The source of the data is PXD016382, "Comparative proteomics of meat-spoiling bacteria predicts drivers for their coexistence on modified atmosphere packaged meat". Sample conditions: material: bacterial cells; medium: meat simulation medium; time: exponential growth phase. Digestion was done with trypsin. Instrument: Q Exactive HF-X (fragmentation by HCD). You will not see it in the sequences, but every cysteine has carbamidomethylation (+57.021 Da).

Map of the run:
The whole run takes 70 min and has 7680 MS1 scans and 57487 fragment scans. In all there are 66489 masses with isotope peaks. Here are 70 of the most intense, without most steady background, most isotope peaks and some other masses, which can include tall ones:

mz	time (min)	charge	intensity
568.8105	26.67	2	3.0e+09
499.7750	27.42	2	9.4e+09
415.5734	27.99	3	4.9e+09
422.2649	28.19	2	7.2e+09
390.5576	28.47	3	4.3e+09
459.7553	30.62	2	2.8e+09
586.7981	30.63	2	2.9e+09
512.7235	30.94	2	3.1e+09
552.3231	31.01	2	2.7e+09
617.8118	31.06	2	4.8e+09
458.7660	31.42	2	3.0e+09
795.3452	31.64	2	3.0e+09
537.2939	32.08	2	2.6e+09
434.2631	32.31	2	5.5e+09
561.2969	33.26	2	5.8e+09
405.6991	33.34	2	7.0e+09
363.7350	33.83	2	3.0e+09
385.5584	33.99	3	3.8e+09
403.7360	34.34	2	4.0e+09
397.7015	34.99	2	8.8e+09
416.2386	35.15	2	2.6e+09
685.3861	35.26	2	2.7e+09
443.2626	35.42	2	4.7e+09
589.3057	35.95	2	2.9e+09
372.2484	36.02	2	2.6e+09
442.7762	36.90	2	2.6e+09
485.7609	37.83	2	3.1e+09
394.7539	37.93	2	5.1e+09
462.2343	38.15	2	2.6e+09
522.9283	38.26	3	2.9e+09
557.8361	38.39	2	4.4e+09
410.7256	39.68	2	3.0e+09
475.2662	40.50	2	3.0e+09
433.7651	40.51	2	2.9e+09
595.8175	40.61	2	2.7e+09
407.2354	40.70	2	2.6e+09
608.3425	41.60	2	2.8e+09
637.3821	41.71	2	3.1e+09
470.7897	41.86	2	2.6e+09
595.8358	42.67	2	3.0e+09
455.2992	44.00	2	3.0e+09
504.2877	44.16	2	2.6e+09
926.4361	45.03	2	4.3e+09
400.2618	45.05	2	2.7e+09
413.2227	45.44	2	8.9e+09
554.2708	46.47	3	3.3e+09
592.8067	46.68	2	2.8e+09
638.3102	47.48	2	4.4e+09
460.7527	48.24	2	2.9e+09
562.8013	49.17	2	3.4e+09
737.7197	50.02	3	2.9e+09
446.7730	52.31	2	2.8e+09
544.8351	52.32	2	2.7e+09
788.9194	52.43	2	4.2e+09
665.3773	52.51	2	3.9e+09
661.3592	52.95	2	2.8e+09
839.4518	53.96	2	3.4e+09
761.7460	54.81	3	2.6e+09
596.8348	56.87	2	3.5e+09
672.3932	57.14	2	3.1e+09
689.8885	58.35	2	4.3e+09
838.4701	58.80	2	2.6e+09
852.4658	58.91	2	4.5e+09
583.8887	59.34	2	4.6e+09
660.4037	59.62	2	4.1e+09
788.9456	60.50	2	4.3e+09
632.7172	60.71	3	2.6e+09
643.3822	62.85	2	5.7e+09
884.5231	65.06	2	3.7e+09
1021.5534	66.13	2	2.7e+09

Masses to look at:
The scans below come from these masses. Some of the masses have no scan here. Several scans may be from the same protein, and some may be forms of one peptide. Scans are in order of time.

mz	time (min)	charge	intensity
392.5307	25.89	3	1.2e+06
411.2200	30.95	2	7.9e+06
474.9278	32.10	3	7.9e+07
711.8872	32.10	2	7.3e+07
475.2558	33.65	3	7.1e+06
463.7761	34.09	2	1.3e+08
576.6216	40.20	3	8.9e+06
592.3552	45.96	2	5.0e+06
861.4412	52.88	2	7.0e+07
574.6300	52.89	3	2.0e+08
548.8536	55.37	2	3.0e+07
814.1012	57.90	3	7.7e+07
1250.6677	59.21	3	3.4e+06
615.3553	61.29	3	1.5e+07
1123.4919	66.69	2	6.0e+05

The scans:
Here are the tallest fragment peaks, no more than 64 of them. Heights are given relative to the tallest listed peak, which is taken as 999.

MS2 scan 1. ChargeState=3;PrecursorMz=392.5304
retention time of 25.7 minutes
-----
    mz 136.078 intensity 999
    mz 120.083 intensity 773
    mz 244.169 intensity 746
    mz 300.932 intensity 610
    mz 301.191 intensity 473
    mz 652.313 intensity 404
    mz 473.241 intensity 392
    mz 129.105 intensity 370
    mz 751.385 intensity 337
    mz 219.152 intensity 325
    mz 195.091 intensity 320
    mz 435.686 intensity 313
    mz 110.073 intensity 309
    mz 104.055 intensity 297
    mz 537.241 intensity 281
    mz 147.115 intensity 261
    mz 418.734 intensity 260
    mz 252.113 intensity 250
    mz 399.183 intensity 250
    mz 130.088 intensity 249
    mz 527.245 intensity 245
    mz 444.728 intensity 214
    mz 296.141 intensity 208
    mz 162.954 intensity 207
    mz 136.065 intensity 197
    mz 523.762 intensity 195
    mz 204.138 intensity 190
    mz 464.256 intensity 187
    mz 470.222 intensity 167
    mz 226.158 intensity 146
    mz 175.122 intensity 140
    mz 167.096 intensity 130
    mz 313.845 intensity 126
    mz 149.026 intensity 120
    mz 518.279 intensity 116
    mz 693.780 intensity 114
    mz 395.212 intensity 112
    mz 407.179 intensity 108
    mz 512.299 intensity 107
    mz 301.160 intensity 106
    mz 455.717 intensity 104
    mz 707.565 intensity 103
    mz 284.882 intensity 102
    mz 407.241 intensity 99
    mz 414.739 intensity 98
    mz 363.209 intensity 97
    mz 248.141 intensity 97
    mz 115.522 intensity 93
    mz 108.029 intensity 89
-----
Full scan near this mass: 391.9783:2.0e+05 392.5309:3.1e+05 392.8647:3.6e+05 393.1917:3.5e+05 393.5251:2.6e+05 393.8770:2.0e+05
What it could be: not identified

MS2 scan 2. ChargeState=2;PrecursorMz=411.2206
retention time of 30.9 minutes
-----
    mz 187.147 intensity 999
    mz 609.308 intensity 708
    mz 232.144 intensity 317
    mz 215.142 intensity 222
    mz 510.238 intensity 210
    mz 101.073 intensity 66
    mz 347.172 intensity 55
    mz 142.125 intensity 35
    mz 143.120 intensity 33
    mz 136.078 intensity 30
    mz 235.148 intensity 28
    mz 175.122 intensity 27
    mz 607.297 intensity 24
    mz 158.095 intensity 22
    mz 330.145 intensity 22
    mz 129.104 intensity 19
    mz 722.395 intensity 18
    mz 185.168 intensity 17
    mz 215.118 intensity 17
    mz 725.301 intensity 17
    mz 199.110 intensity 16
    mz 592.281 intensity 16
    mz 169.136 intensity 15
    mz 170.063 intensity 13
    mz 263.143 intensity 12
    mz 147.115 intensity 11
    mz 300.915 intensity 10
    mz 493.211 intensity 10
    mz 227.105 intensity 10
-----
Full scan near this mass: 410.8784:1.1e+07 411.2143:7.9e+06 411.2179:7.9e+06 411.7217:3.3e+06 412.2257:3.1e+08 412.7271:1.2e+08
What it could be:
* TLTAMER - 0.65
From: Putative NADH-dependent FMN reductase (BTBSAS_90108, A0A2X0RRS1), if the peptide is right
Ion assignments: 158.095 [y1-NH3], 175.122 [y1], 187.147 [a2], 215.142 [b2], 607.297 [y5]

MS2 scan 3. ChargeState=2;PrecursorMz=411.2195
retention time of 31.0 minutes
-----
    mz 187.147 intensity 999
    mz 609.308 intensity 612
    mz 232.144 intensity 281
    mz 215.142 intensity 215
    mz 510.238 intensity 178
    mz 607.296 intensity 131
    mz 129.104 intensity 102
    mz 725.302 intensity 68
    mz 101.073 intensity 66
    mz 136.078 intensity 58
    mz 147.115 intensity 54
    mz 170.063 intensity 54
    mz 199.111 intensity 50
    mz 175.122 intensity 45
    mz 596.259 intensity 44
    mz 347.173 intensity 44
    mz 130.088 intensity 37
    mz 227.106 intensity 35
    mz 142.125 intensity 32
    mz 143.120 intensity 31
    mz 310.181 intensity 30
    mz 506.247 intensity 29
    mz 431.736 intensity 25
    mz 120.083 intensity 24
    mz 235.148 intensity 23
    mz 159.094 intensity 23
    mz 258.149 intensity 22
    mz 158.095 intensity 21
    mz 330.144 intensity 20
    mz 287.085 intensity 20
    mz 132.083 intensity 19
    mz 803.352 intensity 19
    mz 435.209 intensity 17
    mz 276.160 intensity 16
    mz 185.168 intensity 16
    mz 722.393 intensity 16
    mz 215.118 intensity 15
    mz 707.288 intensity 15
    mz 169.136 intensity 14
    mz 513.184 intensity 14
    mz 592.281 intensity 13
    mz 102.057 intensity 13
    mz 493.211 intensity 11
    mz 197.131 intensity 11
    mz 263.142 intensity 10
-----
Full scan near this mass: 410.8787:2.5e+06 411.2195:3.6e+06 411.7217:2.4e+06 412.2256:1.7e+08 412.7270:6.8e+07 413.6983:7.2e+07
What it could be:
* TLTAMER - 0.98
From: Putative NADH-dependent FMN reductase (BTBSAS_90108, A0A2X0RRS1)
Ion assignments: 102.057 [E immonium], 158.095 [y1-NH3], 175.122 [y1], 187.147 [a2], 197.131 [b2-H2O], 215.142 [b2], 435.209 [y3], 506.247 [y4], 607.296 [y5]

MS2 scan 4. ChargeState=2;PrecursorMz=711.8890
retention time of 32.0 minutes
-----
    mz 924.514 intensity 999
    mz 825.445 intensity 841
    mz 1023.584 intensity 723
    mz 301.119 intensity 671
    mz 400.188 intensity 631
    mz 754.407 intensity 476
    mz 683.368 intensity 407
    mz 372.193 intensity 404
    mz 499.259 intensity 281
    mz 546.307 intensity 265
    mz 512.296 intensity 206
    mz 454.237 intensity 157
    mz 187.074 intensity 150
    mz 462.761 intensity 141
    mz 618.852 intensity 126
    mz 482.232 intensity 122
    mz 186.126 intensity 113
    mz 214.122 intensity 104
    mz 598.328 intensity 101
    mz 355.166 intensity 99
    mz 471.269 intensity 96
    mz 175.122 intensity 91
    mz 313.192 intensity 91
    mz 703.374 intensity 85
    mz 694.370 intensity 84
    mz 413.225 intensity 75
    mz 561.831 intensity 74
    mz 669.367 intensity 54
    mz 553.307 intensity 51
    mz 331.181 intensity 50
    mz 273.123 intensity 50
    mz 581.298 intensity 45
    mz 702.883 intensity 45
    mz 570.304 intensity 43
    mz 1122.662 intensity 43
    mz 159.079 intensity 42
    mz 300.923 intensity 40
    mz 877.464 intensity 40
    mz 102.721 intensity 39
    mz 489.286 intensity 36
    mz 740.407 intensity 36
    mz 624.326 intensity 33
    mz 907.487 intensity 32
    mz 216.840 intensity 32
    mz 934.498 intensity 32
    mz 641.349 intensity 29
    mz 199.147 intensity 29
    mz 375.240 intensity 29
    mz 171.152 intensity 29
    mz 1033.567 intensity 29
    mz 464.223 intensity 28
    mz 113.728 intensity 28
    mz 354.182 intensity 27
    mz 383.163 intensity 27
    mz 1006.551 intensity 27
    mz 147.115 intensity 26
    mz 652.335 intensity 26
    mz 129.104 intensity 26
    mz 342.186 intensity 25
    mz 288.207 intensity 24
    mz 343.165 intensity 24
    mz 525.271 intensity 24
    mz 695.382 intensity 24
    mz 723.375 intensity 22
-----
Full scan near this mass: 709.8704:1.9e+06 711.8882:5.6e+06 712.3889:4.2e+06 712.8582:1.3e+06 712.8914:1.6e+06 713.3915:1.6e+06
What it could be:
* GENVVVAAHGNSLR - 0.99
From: 2,3-bisphosphoglycerate-dependent phosphoglycerate mutase (gpmA, A0A1D2LKI9)
Ion assignments: 159.079 [a2], 171.152 [int(VV-CO)], 175.122 [y1], 186.126 [int(NV-CO)], 187.074 [b2], 199.147 [int(VV)], 214.122 [int(NV)], 273.123 [a3], 288.207 [y2], 301.119 [b3], 313.192 [int(NVV)], 343.165 [int(ENV)], 372.193 [a4], 375.240 [y3], 383.163 [b4-NH3], 400.188 [b4], 413.225 [y8++], 462.761 [y9++], 482.232 [b5-NH3], 489.286 [y4], 499.259 [b5], 512.296 [y10++], 546.307 [y5], 561.831 [y11++], 581.298 [b6-NH3], 598.328 [b6], 618.852 [y12++], 652.335 [b7-NH3], 669.367 [b7], 683.368 [y6], 702.883 [precursor-H2O++], 703.374 [precursor-NH3++], 723.375 [b8-NH3], 740.407 [b8], 754.407 [y7], 825.445 [y8], 877.464 [b9], 907.487 [y9-NH3], 924.514 [y9], 1006.551 [y10-NH3], 1023.584 [y10], 1122.662 [y11]

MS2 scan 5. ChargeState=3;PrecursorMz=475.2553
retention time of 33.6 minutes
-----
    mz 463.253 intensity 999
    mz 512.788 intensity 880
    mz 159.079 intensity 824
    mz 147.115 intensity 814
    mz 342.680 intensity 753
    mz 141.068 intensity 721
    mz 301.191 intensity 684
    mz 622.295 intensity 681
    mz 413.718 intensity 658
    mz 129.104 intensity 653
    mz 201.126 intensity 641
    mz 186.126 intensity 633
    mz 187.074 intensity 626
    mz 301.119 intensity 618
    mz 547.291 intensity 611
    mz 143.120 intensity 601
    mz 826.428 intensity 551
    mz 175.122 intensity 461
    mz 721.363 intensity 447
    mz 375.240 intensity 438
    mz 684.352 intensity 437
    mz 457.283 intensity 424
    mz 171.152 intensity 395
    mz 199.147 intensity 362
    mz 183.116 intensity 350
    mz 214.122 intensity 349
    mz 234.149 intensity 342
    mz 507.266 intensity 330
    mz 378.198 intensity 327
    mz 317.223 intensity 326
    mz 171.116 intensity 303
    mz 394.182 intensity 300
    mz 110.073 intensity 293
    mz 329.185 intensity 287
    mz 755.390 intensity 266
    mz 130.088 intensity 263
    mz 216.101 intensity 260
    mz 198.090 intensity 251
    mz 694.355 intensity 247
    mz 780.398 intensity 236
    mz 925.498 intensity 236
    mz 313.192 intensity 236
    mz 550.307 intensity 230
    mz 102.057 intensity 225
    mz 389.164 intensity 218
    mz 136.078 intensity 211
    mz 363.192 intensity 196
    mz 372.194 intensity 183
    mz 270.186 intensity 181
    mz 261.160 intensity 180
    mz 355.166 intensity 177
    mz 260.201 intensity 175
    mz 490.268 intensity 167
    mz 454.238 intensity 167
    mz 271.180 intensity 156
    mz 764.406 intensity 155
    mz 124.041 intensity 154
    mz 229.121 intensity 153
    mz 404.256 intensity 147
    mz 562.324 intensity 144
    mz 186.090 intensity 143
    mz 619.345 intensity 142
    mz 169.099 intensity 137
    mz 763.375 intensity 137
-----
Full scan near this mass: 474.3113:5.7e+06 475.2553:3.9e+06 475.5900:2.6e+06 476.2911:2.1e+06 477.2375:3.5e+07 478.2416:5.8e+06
Against scan 4, this peptide measures about 0.98 Da heavier. Shared peaks include scan 4's b2, b3, y1 and y3. Shifted by that mass: that scan's y4 to 490.268, y5 to 547.291, y6 to 684.352, y7 to 755.390, y8 to 826.428.
What it could be:
* GENVVVAAHGN[Deamidated]SLR - 0.99
From: 2,3-bisphosphoglycerate-dependent phosphoglycerate mutase (gpmA, A0A1D2LKI9)
Ion assignments: 102.057 [E immonium], 110.073 [H immonium], 143.120 [int(VA-CO)], 159.079 [a2], 171.116 [int(VA)], 171.152 [int(VV-CO)], 175.122 [y1], 183.116 [int(SL-H2O)], 186.126 [int(NV-CO)], 187.074 [b2], 199.147 [int(VV)], 201.126 [int(SL)], 214.122 [int(NV)], 270.186 [int(VVA)], 271.180 [y2-NH3], 301.119 [b3], 313.192 [int(NVV)], 342.680 [y6++], 375.240 [y3], 378.198 [y7++], 413.718 [y8++], 463.253 [y9++], 490.268 [y4], 512.788 [y10++], 547.291 [y5], 562.324 [y11++], 619.345 [y12++], 684.352 [y6], 755.390 [y7], 826.428 [y8], 925.498 [y9]

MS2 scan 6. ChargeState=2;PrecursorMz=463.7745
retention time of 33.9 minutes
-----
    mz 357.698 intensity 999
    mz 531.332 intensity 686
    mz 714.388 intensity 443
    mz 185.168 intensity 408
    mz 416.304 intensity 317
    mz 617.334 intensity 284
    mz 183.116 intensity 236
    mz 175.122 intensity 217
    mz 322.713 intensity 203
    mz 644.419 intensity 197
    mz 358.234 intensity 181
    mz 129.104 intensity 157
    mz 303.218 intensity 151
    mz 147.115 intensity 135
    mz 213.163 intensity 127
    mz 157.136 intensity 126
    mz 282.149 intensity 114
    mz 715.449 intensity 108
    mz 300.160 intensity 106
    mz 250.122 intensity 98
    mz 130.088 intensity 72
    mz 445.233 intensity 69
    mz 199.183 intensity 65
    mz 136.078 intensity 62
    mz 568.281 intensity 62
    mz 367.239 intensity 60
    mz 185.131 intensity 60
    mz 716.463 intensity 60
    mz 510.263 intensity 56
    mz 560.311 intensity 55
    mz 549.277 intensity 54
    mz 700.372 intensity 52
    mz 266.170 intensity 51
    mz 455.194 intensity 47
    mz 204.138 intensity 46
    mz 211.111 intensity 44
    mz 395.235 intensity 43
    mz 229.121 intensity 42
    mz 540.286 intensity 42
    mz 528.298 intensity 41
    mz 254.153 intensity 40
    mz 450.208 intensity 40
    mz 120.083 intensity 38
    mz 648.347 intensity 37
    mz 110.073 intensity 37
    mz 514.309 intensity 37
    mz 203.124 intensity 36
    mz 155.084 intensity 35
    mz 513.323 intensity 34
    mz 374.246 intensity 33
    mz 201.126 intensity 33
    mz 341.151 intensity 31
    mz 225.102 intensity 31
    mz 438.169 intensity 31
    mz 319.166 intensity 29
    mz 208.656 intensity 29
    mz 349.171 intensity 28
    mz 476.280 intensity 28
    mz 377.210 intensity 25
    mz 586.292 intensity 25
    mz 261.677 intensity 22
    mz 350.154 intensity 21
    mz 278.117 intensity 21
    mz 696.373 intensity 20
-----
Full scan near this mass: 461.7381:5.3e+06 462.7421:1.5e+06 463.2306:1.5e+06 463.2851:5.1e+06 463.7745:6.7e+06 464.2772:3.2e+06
What it could be:
* VLPGGENLK - 0.98
From: 2,3-bisphosphoglycerate-dependent phosphoglycerate mutase (gpmA, A0A1D2LKI9)
Ion assignments: 129.104 [y1-H2O], 130.088 [y1-NH3], 147.115 [y1], 185.168 [a2], 213.163 [b2], 341.151 [int(PGGE)], 357.698 [y7++], 367.239 [b4], 374.246 [y3], 455.194 [int(PGGEN)], 560.311 [y5], 568.281 [int(PGGENL)], 617.334 [y6], 696.373 [y7-H2O], 714.388 [y7]

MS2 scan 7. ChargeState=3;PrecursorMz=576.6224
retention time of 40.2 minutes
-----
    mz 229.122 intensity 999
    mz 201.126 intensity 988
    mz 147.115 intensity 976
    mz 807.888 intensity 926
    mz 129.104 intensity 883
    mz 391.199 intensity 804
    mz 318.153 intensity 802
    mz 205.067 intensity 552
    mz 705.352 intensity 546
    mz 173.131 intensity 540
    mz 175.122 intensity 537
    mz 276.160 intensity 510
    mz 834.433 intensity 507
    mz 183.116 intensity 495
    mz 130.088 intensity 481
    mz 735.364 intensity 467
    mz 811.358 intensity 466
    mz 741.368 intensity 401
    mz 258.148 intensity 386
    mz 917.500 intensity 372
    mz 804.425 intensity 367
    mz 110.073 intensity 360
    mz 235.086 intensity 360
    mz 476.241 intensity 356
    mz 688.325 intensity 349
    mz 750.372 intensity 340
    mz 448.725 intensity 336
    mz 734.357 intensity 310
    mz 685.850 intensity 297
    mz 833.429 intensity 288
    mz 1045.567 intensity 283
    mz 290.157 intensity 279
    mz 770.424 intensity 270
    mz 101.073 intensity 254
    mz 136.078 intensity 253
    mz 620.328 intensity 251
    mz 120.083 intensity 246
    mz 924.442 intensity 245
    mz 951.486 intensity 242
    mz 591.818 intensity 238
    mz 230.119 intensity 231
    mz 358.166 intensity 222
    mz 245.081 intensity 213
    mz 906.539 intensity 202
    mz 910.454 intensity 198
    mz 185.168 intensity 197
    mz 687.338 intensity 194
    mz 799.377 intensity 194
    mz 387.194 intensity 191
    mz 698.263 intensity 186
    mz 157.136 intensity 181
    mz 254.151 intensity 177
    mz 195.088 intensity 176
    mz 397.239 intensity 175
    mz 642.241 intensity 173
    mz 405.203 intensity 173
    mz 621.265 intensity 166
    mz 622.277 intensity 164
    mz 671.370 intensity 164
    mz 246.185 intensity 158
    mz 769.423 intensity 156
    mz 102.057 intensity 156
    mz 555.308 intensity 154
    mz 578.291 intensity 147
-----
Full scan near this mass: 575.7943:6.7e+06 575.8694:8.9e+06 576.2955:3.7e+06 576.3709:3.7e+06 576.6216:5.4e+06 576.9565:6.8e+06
What it could be:
* LDEMGHQLVQTAEEK - 0.99
From: Putative NADH-dependent FMN reductase (BTBSAS_90108, A0A2X0RRS1)
Ion assignments: 101.073 [Q immonium], 102.057 [E immonium], 110.073 [H immonium], 129.104 [y1-H2O], 130.088 [y1-NH3], 147.115 [y1], 195.088 [int(GH)], 201.126 [a2], 229.122 [b2], 230.119 [int(QT)], 245.081 [int(DE)], 258.148 [y2-H2O], 276.160 [y2], 358.166 [b3], 387.194 [y3-H2O], 405.203 [y3], 476.241 [y4], 591.818 [y10++], 620.328 [y11++], 685.850 [y12++], 687.338 [y6-H2O], 688.325 [y6-NH3], 705.352 [y6], 741.368 [y13-H2O++], 750.372 [y13++], 799.377 [y14-NH3++], 804.425 [y7], 807.888 [y14++], 811.358 [b7], 917.500 [y8], 924.442 [b8], 1045.567 [y9]

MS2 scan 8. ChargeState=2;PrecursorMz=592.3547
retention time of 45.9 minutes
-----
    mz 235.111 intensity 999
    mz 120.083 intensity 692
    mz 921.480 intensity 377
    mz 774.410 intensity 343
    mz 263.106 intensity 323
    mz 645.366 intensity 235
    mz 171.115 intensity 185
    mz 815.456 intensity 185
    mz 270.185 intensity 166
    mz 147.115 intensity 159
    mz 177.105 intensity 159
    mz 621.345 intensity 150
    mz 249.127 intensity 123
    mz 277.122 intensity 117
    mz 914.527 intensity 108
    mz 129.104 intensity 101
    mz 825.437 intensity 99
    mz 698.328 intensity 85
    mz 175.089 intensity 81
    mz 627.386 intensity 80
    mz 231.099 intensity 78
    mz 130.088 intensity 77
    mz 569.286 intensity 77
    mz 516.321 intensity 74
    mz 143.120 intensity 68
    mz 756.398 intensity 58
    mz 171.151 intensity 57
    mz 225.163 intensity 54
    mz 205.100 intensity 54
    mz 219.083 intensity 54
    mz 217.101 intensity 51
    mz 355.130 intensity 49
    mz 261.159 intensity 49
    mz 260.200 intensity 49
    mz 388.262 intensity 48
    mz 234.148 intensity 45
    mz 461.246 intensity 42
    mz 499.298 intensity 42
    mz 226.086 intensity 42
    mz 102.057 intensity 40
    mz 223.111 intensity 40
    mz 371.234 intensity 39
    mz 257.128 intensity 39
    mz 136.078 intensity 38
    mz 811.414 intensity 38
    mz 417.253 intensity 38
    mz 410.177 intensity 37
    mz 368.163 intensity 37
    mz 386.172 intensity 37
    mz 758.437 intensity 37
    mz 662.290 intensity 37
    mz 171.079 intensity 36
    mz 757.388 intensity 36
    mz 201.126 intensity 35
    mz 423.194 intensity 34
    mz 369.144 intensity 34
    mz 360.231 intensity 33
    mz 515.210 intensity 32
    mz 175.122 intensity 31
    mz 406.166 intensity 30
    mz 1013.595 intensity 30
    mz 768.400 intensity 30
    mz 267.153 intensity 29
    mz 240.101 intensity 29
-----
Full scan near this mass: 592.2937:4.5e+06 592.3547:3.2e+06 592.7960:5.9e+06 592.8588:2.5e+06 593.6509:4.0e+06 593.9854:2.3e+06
What it could be:
* VAVVGMGPIVNK - 0.99
From: Phosphate-binding protein (pstS, A0A1D2LUP7)
Ion assignments: 129.104 [y1-H2O], 130.088 [y1-NH3], 143.120 [a2], 147.115 [y1], 171.115 [b2], 261.159 [y2], 270.185 [b3], 360.231 [y3], 627.386 [y6], 758.437 [y7], 815.456 [y8], 914.527 [y9], 1013.595 [y10]
Looks chimeric with: DFFEEQQIK, charge 2, m/z 592.29; its peaks: 260.200 [y2], 263.106 [b2], 388.262 [y3], 410.177 [b3], 516.321 [y4], 645.366 [y5], 774.410 [y6], 921.480 [y7]

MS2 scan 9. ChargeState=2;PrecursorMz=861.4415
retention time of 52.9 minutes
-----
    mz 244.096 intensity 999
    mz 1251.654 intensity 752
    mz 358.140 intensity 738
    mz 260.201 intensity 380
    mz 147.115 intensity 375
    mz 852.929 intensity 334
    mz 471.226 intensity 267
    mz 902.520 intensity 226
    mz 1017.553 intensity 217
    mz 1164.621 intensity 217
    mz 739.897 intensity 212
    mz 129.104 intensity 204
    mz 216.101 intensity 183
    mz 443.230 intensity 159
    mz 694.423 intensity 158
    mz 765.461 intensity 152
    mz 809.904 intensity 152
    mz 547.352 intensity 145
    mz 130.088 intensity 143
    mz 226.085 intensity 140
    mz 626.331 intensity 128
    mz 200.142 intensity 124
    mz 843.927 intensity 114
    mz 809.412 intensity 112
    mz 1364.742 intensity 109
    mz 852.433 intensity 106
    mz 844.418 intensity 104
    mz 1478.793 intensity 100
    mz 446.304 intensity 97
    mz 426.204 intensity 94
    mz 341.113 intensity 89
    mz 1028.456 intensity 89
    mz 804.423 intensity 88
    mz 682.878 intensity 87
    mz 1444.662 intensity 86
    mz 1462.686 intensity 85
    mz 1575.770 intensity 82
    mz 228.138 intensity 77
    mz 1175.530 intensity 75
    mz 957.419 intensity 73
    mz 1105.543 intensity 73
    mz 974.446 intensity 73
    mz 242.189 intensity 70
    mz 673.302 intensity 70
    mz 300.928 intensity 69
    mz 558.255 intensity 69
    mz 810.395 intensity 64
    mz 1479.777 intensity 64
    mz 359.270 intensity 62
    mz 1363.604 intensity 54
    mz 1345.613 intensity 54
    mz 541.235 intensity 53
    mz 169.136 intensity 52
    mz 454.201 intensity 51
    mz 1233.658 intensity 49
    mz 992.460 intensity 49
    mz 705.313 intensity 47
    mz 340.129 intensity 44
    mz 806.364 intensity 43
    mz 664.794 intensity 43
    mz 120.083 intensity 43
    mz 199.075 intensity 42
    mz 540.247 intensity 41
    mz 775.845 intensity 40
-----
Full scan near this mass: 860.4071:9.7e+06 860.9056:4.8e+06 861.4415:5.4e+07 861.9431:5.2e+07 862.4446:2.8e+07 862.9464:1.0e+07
What it could be:
* NENISFDHAFTSVLK - 0.99
From: 2,3-bisphosphoglycerate-dependent phosphoglycerate mutase (gpmA, A0A1D2LKI9)
Ion assignments: 120.083 [F immonium], 129.104 [y1-H2O], 130.088 [y1-NH3], 147.115 [y1], 200.142 [int(NI-CO)], 216.101 [a2], 226.085 [b2-H2O], 228.138 [int(NI)], 242.189 [y2-H2O], 244.096 [b2], 260.201 [y2], 340.129 [b3-H2O], 341.113 [b3-NH3], 358.140 [b3], 359.270 [y3], 443.230 [a4], 446.304 [y4], 454.201 [b4-NH3], 471.226 [b4], 540.247 [b5-H2O], 541.235 [b5-NH3], 547.352 [y5], 558.255 [b5], 626.331 [y11++], 673.302 [b12-H2O++], 682.878 [y12++], 694.423 [y6], 739.897 [y13++], 765.461 [y7], 804.423 [y14++], 852.433 [precursor-H2O++], 852.929 [precursor-NH3++], 902.520 [y8], 957.419 [b8], 1017.553 [y9], 1028.456 [b9], 1164.621 [y10], 1175.530 [b10], 1251.654 [y11], 1363.604 [b12], 1364.742 [y12], 1444.662 [b13-H2O], 1462.686 [b13], 1478.793 [y13], 1575.770 [b14]

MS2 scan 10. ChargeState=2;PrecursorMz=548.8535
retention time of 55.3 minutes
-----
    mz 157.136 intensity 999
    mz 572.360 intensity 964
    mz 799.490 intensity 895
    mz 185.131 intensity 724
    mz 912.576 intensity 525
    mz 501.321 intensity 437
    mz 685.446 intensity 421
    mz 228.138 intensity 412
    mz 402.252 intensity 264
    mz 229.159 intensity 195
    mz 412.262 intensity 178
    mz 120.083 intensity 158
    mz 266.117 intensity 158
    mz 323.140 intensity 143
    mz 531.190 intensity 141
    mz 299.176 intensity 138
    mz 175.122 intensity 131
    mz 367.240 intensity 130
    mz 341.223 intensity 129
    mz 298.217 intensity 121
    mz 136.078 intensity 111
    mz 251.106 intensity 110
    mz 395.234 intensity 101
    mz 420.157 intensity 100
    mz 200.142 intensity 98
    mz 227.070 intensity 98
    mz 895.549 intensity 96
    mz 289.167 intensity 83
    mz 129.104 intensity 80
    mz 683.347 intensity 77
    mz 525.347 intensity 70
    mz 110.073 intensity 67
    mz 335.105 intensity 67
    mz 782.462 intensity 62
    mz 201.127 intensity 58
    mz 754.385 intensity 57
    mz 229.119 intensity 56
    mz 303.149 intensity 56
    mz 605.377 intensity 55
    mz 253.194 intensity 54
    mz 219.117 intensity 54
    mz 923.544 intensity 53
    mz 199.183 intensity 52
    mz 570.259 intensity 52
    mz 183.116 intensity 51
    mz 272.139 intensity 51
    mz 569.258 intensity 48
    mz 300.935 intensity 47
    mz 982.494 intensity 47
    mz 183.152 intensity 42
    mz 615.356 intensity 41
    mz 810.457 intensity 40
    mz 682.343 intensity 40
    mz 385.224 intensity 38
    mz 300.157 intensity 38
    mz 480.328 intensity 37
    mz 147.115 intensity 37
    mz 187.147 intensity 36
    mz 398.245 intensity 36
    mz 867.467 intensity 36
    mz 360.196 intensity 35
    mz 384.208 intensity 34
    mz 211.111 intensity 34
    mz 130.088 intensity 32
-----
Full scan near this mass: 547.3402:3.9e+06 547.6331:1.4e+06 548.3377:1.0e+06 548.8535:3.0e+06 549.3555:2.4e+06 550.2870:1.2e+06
What it could be:
* AIINLAVLNR - 0.99
From: Putative NADH-dependent FMN reductase (BTBSAS_90108, A0A2X0RRS1)
Ion assignments: 157.136 [a2], 175.122 [y1], 185.131 [b2], 200.142 [int(IN-CO)], 228.138 [int(IN)], 272.139 [y2-NH3], 289.167 [y2], 298.217 [b3], 299.176 [int(NLA)], 341.223 [int(IIN)], 385.224 [y3-NH3], 395.234 [b4-NH3], 398.245 [int(NLAV)], 402.252 [y3], 412.262 [b4], 501.321 [y4], 525.347 [b5], 572.360 [y5], 685.446 [y6], 782.462 [y7-NH3], 799.490 [y7], 895.549 [y8-NH3], 912.576 [y8]

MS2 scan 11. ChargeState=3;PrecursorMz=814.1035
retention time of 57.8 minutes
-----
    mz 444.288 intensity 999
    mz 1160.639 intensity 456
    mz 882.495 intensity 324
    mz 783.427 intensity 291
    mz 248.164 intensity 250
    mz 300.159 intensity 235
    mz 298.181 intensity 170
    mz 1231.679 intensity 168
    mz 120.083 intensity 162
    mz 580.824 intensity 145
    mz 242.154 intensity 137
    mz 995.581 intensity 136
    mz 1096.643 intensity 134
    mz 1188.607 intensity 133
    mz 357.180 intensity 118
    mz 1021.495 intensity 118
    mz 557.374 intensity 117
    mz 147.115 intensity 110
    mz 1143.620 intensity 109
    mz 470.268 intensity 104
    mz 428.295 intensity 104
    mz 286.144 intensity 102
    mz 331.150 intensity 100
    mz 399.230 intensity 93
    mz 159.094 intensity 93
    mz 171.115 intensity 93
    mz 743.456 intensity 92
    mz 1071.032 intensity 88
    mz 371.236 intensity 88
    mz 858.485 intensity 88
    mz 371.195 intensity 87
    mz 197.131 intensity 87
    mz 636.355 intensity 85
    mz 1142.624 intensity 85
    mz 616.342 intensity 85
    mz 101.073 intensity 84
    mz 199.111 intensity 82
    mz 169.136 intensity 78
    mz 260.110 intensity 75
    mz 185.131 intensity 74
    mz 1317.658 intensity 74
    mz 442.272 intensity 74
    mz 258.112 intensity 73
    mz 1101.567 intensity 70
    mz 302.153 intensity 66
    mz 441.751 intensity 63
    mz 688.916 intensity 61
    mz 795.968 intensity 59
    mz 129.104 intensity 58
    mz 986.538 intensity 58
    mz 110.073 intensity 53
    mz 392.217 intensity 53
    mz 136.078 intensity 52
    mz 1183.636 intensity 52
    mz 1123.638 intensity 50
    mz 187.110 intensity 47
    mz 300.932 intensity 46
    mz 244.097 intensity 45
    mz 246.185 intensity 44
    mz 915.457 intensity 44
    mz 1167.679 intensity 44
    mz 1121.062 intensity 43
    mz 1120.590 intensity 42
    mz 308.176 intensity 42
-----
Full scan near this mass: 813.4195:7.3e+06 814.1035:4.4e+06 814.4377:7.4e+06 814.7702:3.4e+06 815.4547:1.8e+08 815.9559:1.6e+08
What it could be:
* AVHTLNFVLQESDQDWLPVTK - 0.99
From: 2,3-bisphosphoglycerate-dependent phosphoglycerate mutase (gpmA, A0A1D2LKI9)
Ion assignments: 101.073 [Q immonium], 110.073 [H immonium], 120.083 [F immonium], 129.104 [y1-H2O], 147.115 [y1], 159.094 [W immonium], 169.136 [int(PV-CO)], 171.115 [b2], 197.131 [int(PV)], 242.154 [int(LQ)], 244.097 [int(DQ)], 248.164 [y2], 258.112 [int(QE)], 298.181 [int(PVT)], 308.176 [b3], 371.195 [int(LQE)], 392.217 [b7++], 441.751 [b8++], 444.288 [y4], 470.268 [int(VLQE)], 557.374 [y5], 636.355 [b6], 743.456 [y6], 783.427 [b7], 858.485 [y7], 882.495 [b8], 986.538 [y8], 995.581 [b9], 1101.567 [y9], 1123.638 [b10], 1188.607 [y10], 1317.658 [y11]

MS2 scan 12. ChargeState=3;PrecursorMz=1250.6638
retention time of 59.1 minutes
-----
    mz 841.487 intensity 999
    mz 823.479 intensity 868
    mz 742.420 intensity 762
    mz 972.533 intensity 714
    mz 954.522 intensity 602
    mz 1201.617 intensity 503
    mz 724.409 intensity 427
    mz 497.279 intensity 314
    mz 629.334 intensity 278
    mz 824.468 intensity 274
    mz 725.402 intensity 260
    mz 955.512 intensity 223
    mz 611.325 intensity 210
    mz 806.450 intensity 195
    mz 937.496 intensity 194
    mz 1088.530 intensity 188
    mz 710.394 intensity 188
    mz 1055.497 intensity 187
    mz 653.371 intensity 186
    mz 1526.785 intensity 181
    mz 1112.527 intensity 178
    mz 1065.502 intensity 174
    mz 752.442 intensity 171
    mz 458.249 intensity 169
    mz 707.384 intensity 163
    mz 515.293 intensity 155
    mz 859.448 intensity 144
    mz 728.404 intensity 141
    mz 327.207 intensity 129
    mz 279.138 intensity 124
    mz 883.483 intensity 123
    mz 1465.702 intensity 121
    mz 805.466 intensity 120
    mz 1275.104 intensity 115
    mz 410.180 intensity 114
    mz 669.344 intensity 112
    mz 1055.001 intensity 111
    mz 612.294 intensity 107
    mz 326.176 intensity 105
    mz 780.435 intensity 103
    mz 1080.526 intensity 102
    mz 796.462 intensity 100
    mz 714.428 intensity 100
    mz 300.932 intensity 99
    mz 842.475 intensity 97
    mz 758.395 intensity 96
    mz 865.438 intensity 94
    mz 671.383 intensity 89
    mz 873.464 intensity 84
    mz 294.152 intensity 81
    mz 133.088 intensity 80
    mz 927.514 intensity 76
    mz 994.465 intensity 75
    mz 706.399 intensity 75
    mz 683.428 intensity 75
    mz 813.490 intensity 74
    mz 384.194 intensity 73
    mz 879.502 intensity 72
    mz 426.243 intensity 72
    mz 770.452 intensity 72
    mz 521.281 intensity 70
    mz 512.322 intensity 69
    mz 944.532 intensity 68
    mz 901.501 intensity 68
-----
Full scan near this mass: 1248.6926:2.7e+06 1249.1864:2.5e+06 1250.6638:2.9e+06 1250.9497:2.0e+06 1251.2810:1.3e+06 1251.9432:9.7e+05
What it could be: no peptide assigned

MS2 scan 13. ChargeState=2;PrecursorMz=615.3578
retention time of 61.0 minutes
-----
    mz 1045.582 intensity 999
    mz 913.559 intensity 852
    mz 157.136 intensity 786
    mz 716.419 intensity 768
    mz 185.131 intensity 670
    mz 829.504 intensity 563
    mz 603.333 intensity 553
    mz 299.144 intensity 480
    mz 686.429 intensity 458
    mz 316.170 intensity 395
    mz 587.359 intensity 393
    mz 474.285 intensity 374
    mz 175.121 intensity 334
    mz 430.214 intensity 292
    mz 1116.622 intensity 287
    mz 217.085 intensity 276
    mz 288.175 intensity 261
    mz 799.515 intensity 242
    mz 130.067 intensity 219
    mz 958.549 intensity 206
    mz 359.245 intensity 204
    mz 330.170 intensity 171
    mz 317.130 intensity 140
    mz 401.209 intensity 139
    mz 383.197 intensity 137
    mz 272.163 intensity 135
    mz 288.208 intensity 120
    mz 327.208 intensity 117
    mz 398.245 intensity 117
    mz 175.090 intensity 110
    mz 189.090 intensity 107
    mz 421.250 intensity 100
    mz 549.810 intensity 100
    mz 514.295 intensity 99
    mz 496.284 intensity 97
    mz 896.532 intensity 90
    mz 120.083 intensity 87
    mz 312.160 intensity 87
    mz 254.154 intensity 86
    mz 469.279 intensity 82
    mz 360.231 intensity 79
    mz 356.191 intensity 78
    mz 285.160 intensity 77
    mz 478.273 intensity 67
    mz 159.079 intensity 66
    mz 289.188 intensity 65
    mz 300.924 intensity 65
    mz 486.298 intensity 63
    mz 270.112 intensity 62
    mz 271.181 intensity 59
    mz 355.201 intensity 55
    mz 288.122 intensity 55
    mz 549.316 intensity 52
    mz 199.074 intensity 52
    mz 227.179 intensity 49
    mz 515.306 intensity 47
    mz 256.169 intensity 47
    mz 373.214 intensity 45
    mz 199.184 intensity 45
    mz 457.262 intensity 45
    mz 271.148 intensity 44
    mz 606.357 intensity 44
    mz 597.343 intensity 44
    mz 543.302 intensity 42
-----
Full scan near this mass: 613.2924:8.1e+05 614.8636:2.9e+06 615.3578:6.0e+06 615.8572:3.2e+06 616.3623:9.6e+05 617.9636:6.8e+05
What it could be: unidentified

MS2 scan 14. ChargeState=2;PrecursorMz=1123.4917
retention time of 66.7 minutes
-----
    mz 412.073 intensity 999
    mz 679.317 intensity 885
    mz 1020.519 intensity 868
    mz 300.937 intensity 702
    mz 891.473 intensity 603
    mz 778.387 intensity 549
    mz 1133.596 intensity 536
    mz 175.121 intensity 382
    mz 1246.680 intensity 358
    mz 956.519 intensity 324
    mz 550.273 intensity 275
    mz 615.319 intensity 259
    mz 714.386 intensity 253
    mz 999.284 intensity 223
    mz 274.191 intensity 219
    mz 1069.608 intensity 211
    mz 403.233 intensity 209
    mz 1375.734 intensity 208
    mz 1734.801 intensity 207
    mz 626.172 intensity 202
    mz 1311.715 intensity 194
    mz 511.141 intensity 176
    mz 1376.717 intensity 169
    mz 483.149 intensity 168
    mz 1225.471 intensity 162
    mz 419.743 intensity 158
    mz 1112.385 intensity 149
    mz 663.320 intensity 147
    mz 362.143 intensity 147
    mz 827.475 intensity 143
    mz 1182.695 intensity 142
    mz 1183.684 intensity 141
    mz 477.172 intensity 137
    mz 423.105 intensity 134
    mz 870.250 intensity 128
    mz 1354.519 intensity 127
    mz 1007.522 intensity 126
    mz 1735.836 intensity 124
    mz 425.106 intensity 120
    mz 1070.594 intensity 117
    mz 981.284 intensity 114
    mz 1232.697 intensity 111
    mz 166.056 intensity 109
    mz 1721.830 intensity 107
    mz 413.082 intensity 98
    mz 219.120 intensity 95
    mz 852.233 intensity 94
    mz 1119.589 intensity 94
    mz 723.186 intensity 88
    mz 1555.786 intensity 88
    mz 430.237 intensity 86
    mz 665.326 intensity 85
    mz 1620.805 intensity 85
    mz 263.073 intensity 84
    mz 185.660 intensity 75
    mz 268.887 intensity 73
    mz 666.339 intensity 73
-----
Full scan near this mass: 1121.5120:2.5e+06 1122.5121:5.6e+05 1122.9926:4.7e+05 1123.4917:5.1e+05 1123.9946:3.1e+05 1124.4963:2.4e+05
What it could be: unassigned

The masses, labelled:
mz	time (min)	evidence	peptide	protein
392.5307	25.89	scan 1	no label	-
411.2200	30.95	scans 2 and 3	TLTAMER	Putative NADH-dependent FMN reductase (A0A2X0RRS1)
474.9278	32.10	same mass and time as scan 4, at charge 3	GENVVVAAHGNSLR	gpmA
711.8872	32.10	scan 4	GENVVVAAHGNSLR	gpmA
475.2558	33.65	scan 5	GENVVVAAHGN[Deamidated]SLR	gpmA
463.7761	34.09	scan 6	VLPGGENLK	gpmA
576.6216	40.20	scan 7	LDEMGHQLVQTAEEK	Putative NADH-dependent FMN reductase (A0A2X0RRS1)
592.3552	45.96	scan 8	VAVVGMGPIVNK	pstS
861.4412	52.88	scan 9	NENISFDHAFTSVLK	gpmA
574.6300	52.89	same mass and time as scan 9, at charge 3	NENISFDHAFTSVLK	gpmA
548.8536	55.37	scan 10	AIINLAVLNR	Putative NADH-dependent FMN reductase (A0A2X0RRS1)
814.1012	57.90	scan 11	AVHTLNFVLQESDQDWLPVTK	gpmA
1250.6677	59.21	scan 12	no label	-
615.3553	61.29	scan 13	no label	-
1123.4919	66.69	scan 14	no label	-

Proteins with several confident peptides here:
- Scans 3, 7 and 10: 3 peptides of Putative NADH-dependent FMN reductase (BTBSAS_90108, A0A2X0RRS1). These scans cover residues 15-21 and 151-175 of its 176 residues. Scan 2 may belong here too.
- Scans 4, 5, 6, 9 and 11: 4 peptides of 2,3-bisphosphoglycerate-dependent phosphoglycerate mutase (gpmA, A0A1D2LKI9). These scans cover residues 44-58, 60-80, 144-152 and 173-186 of its 228 residues.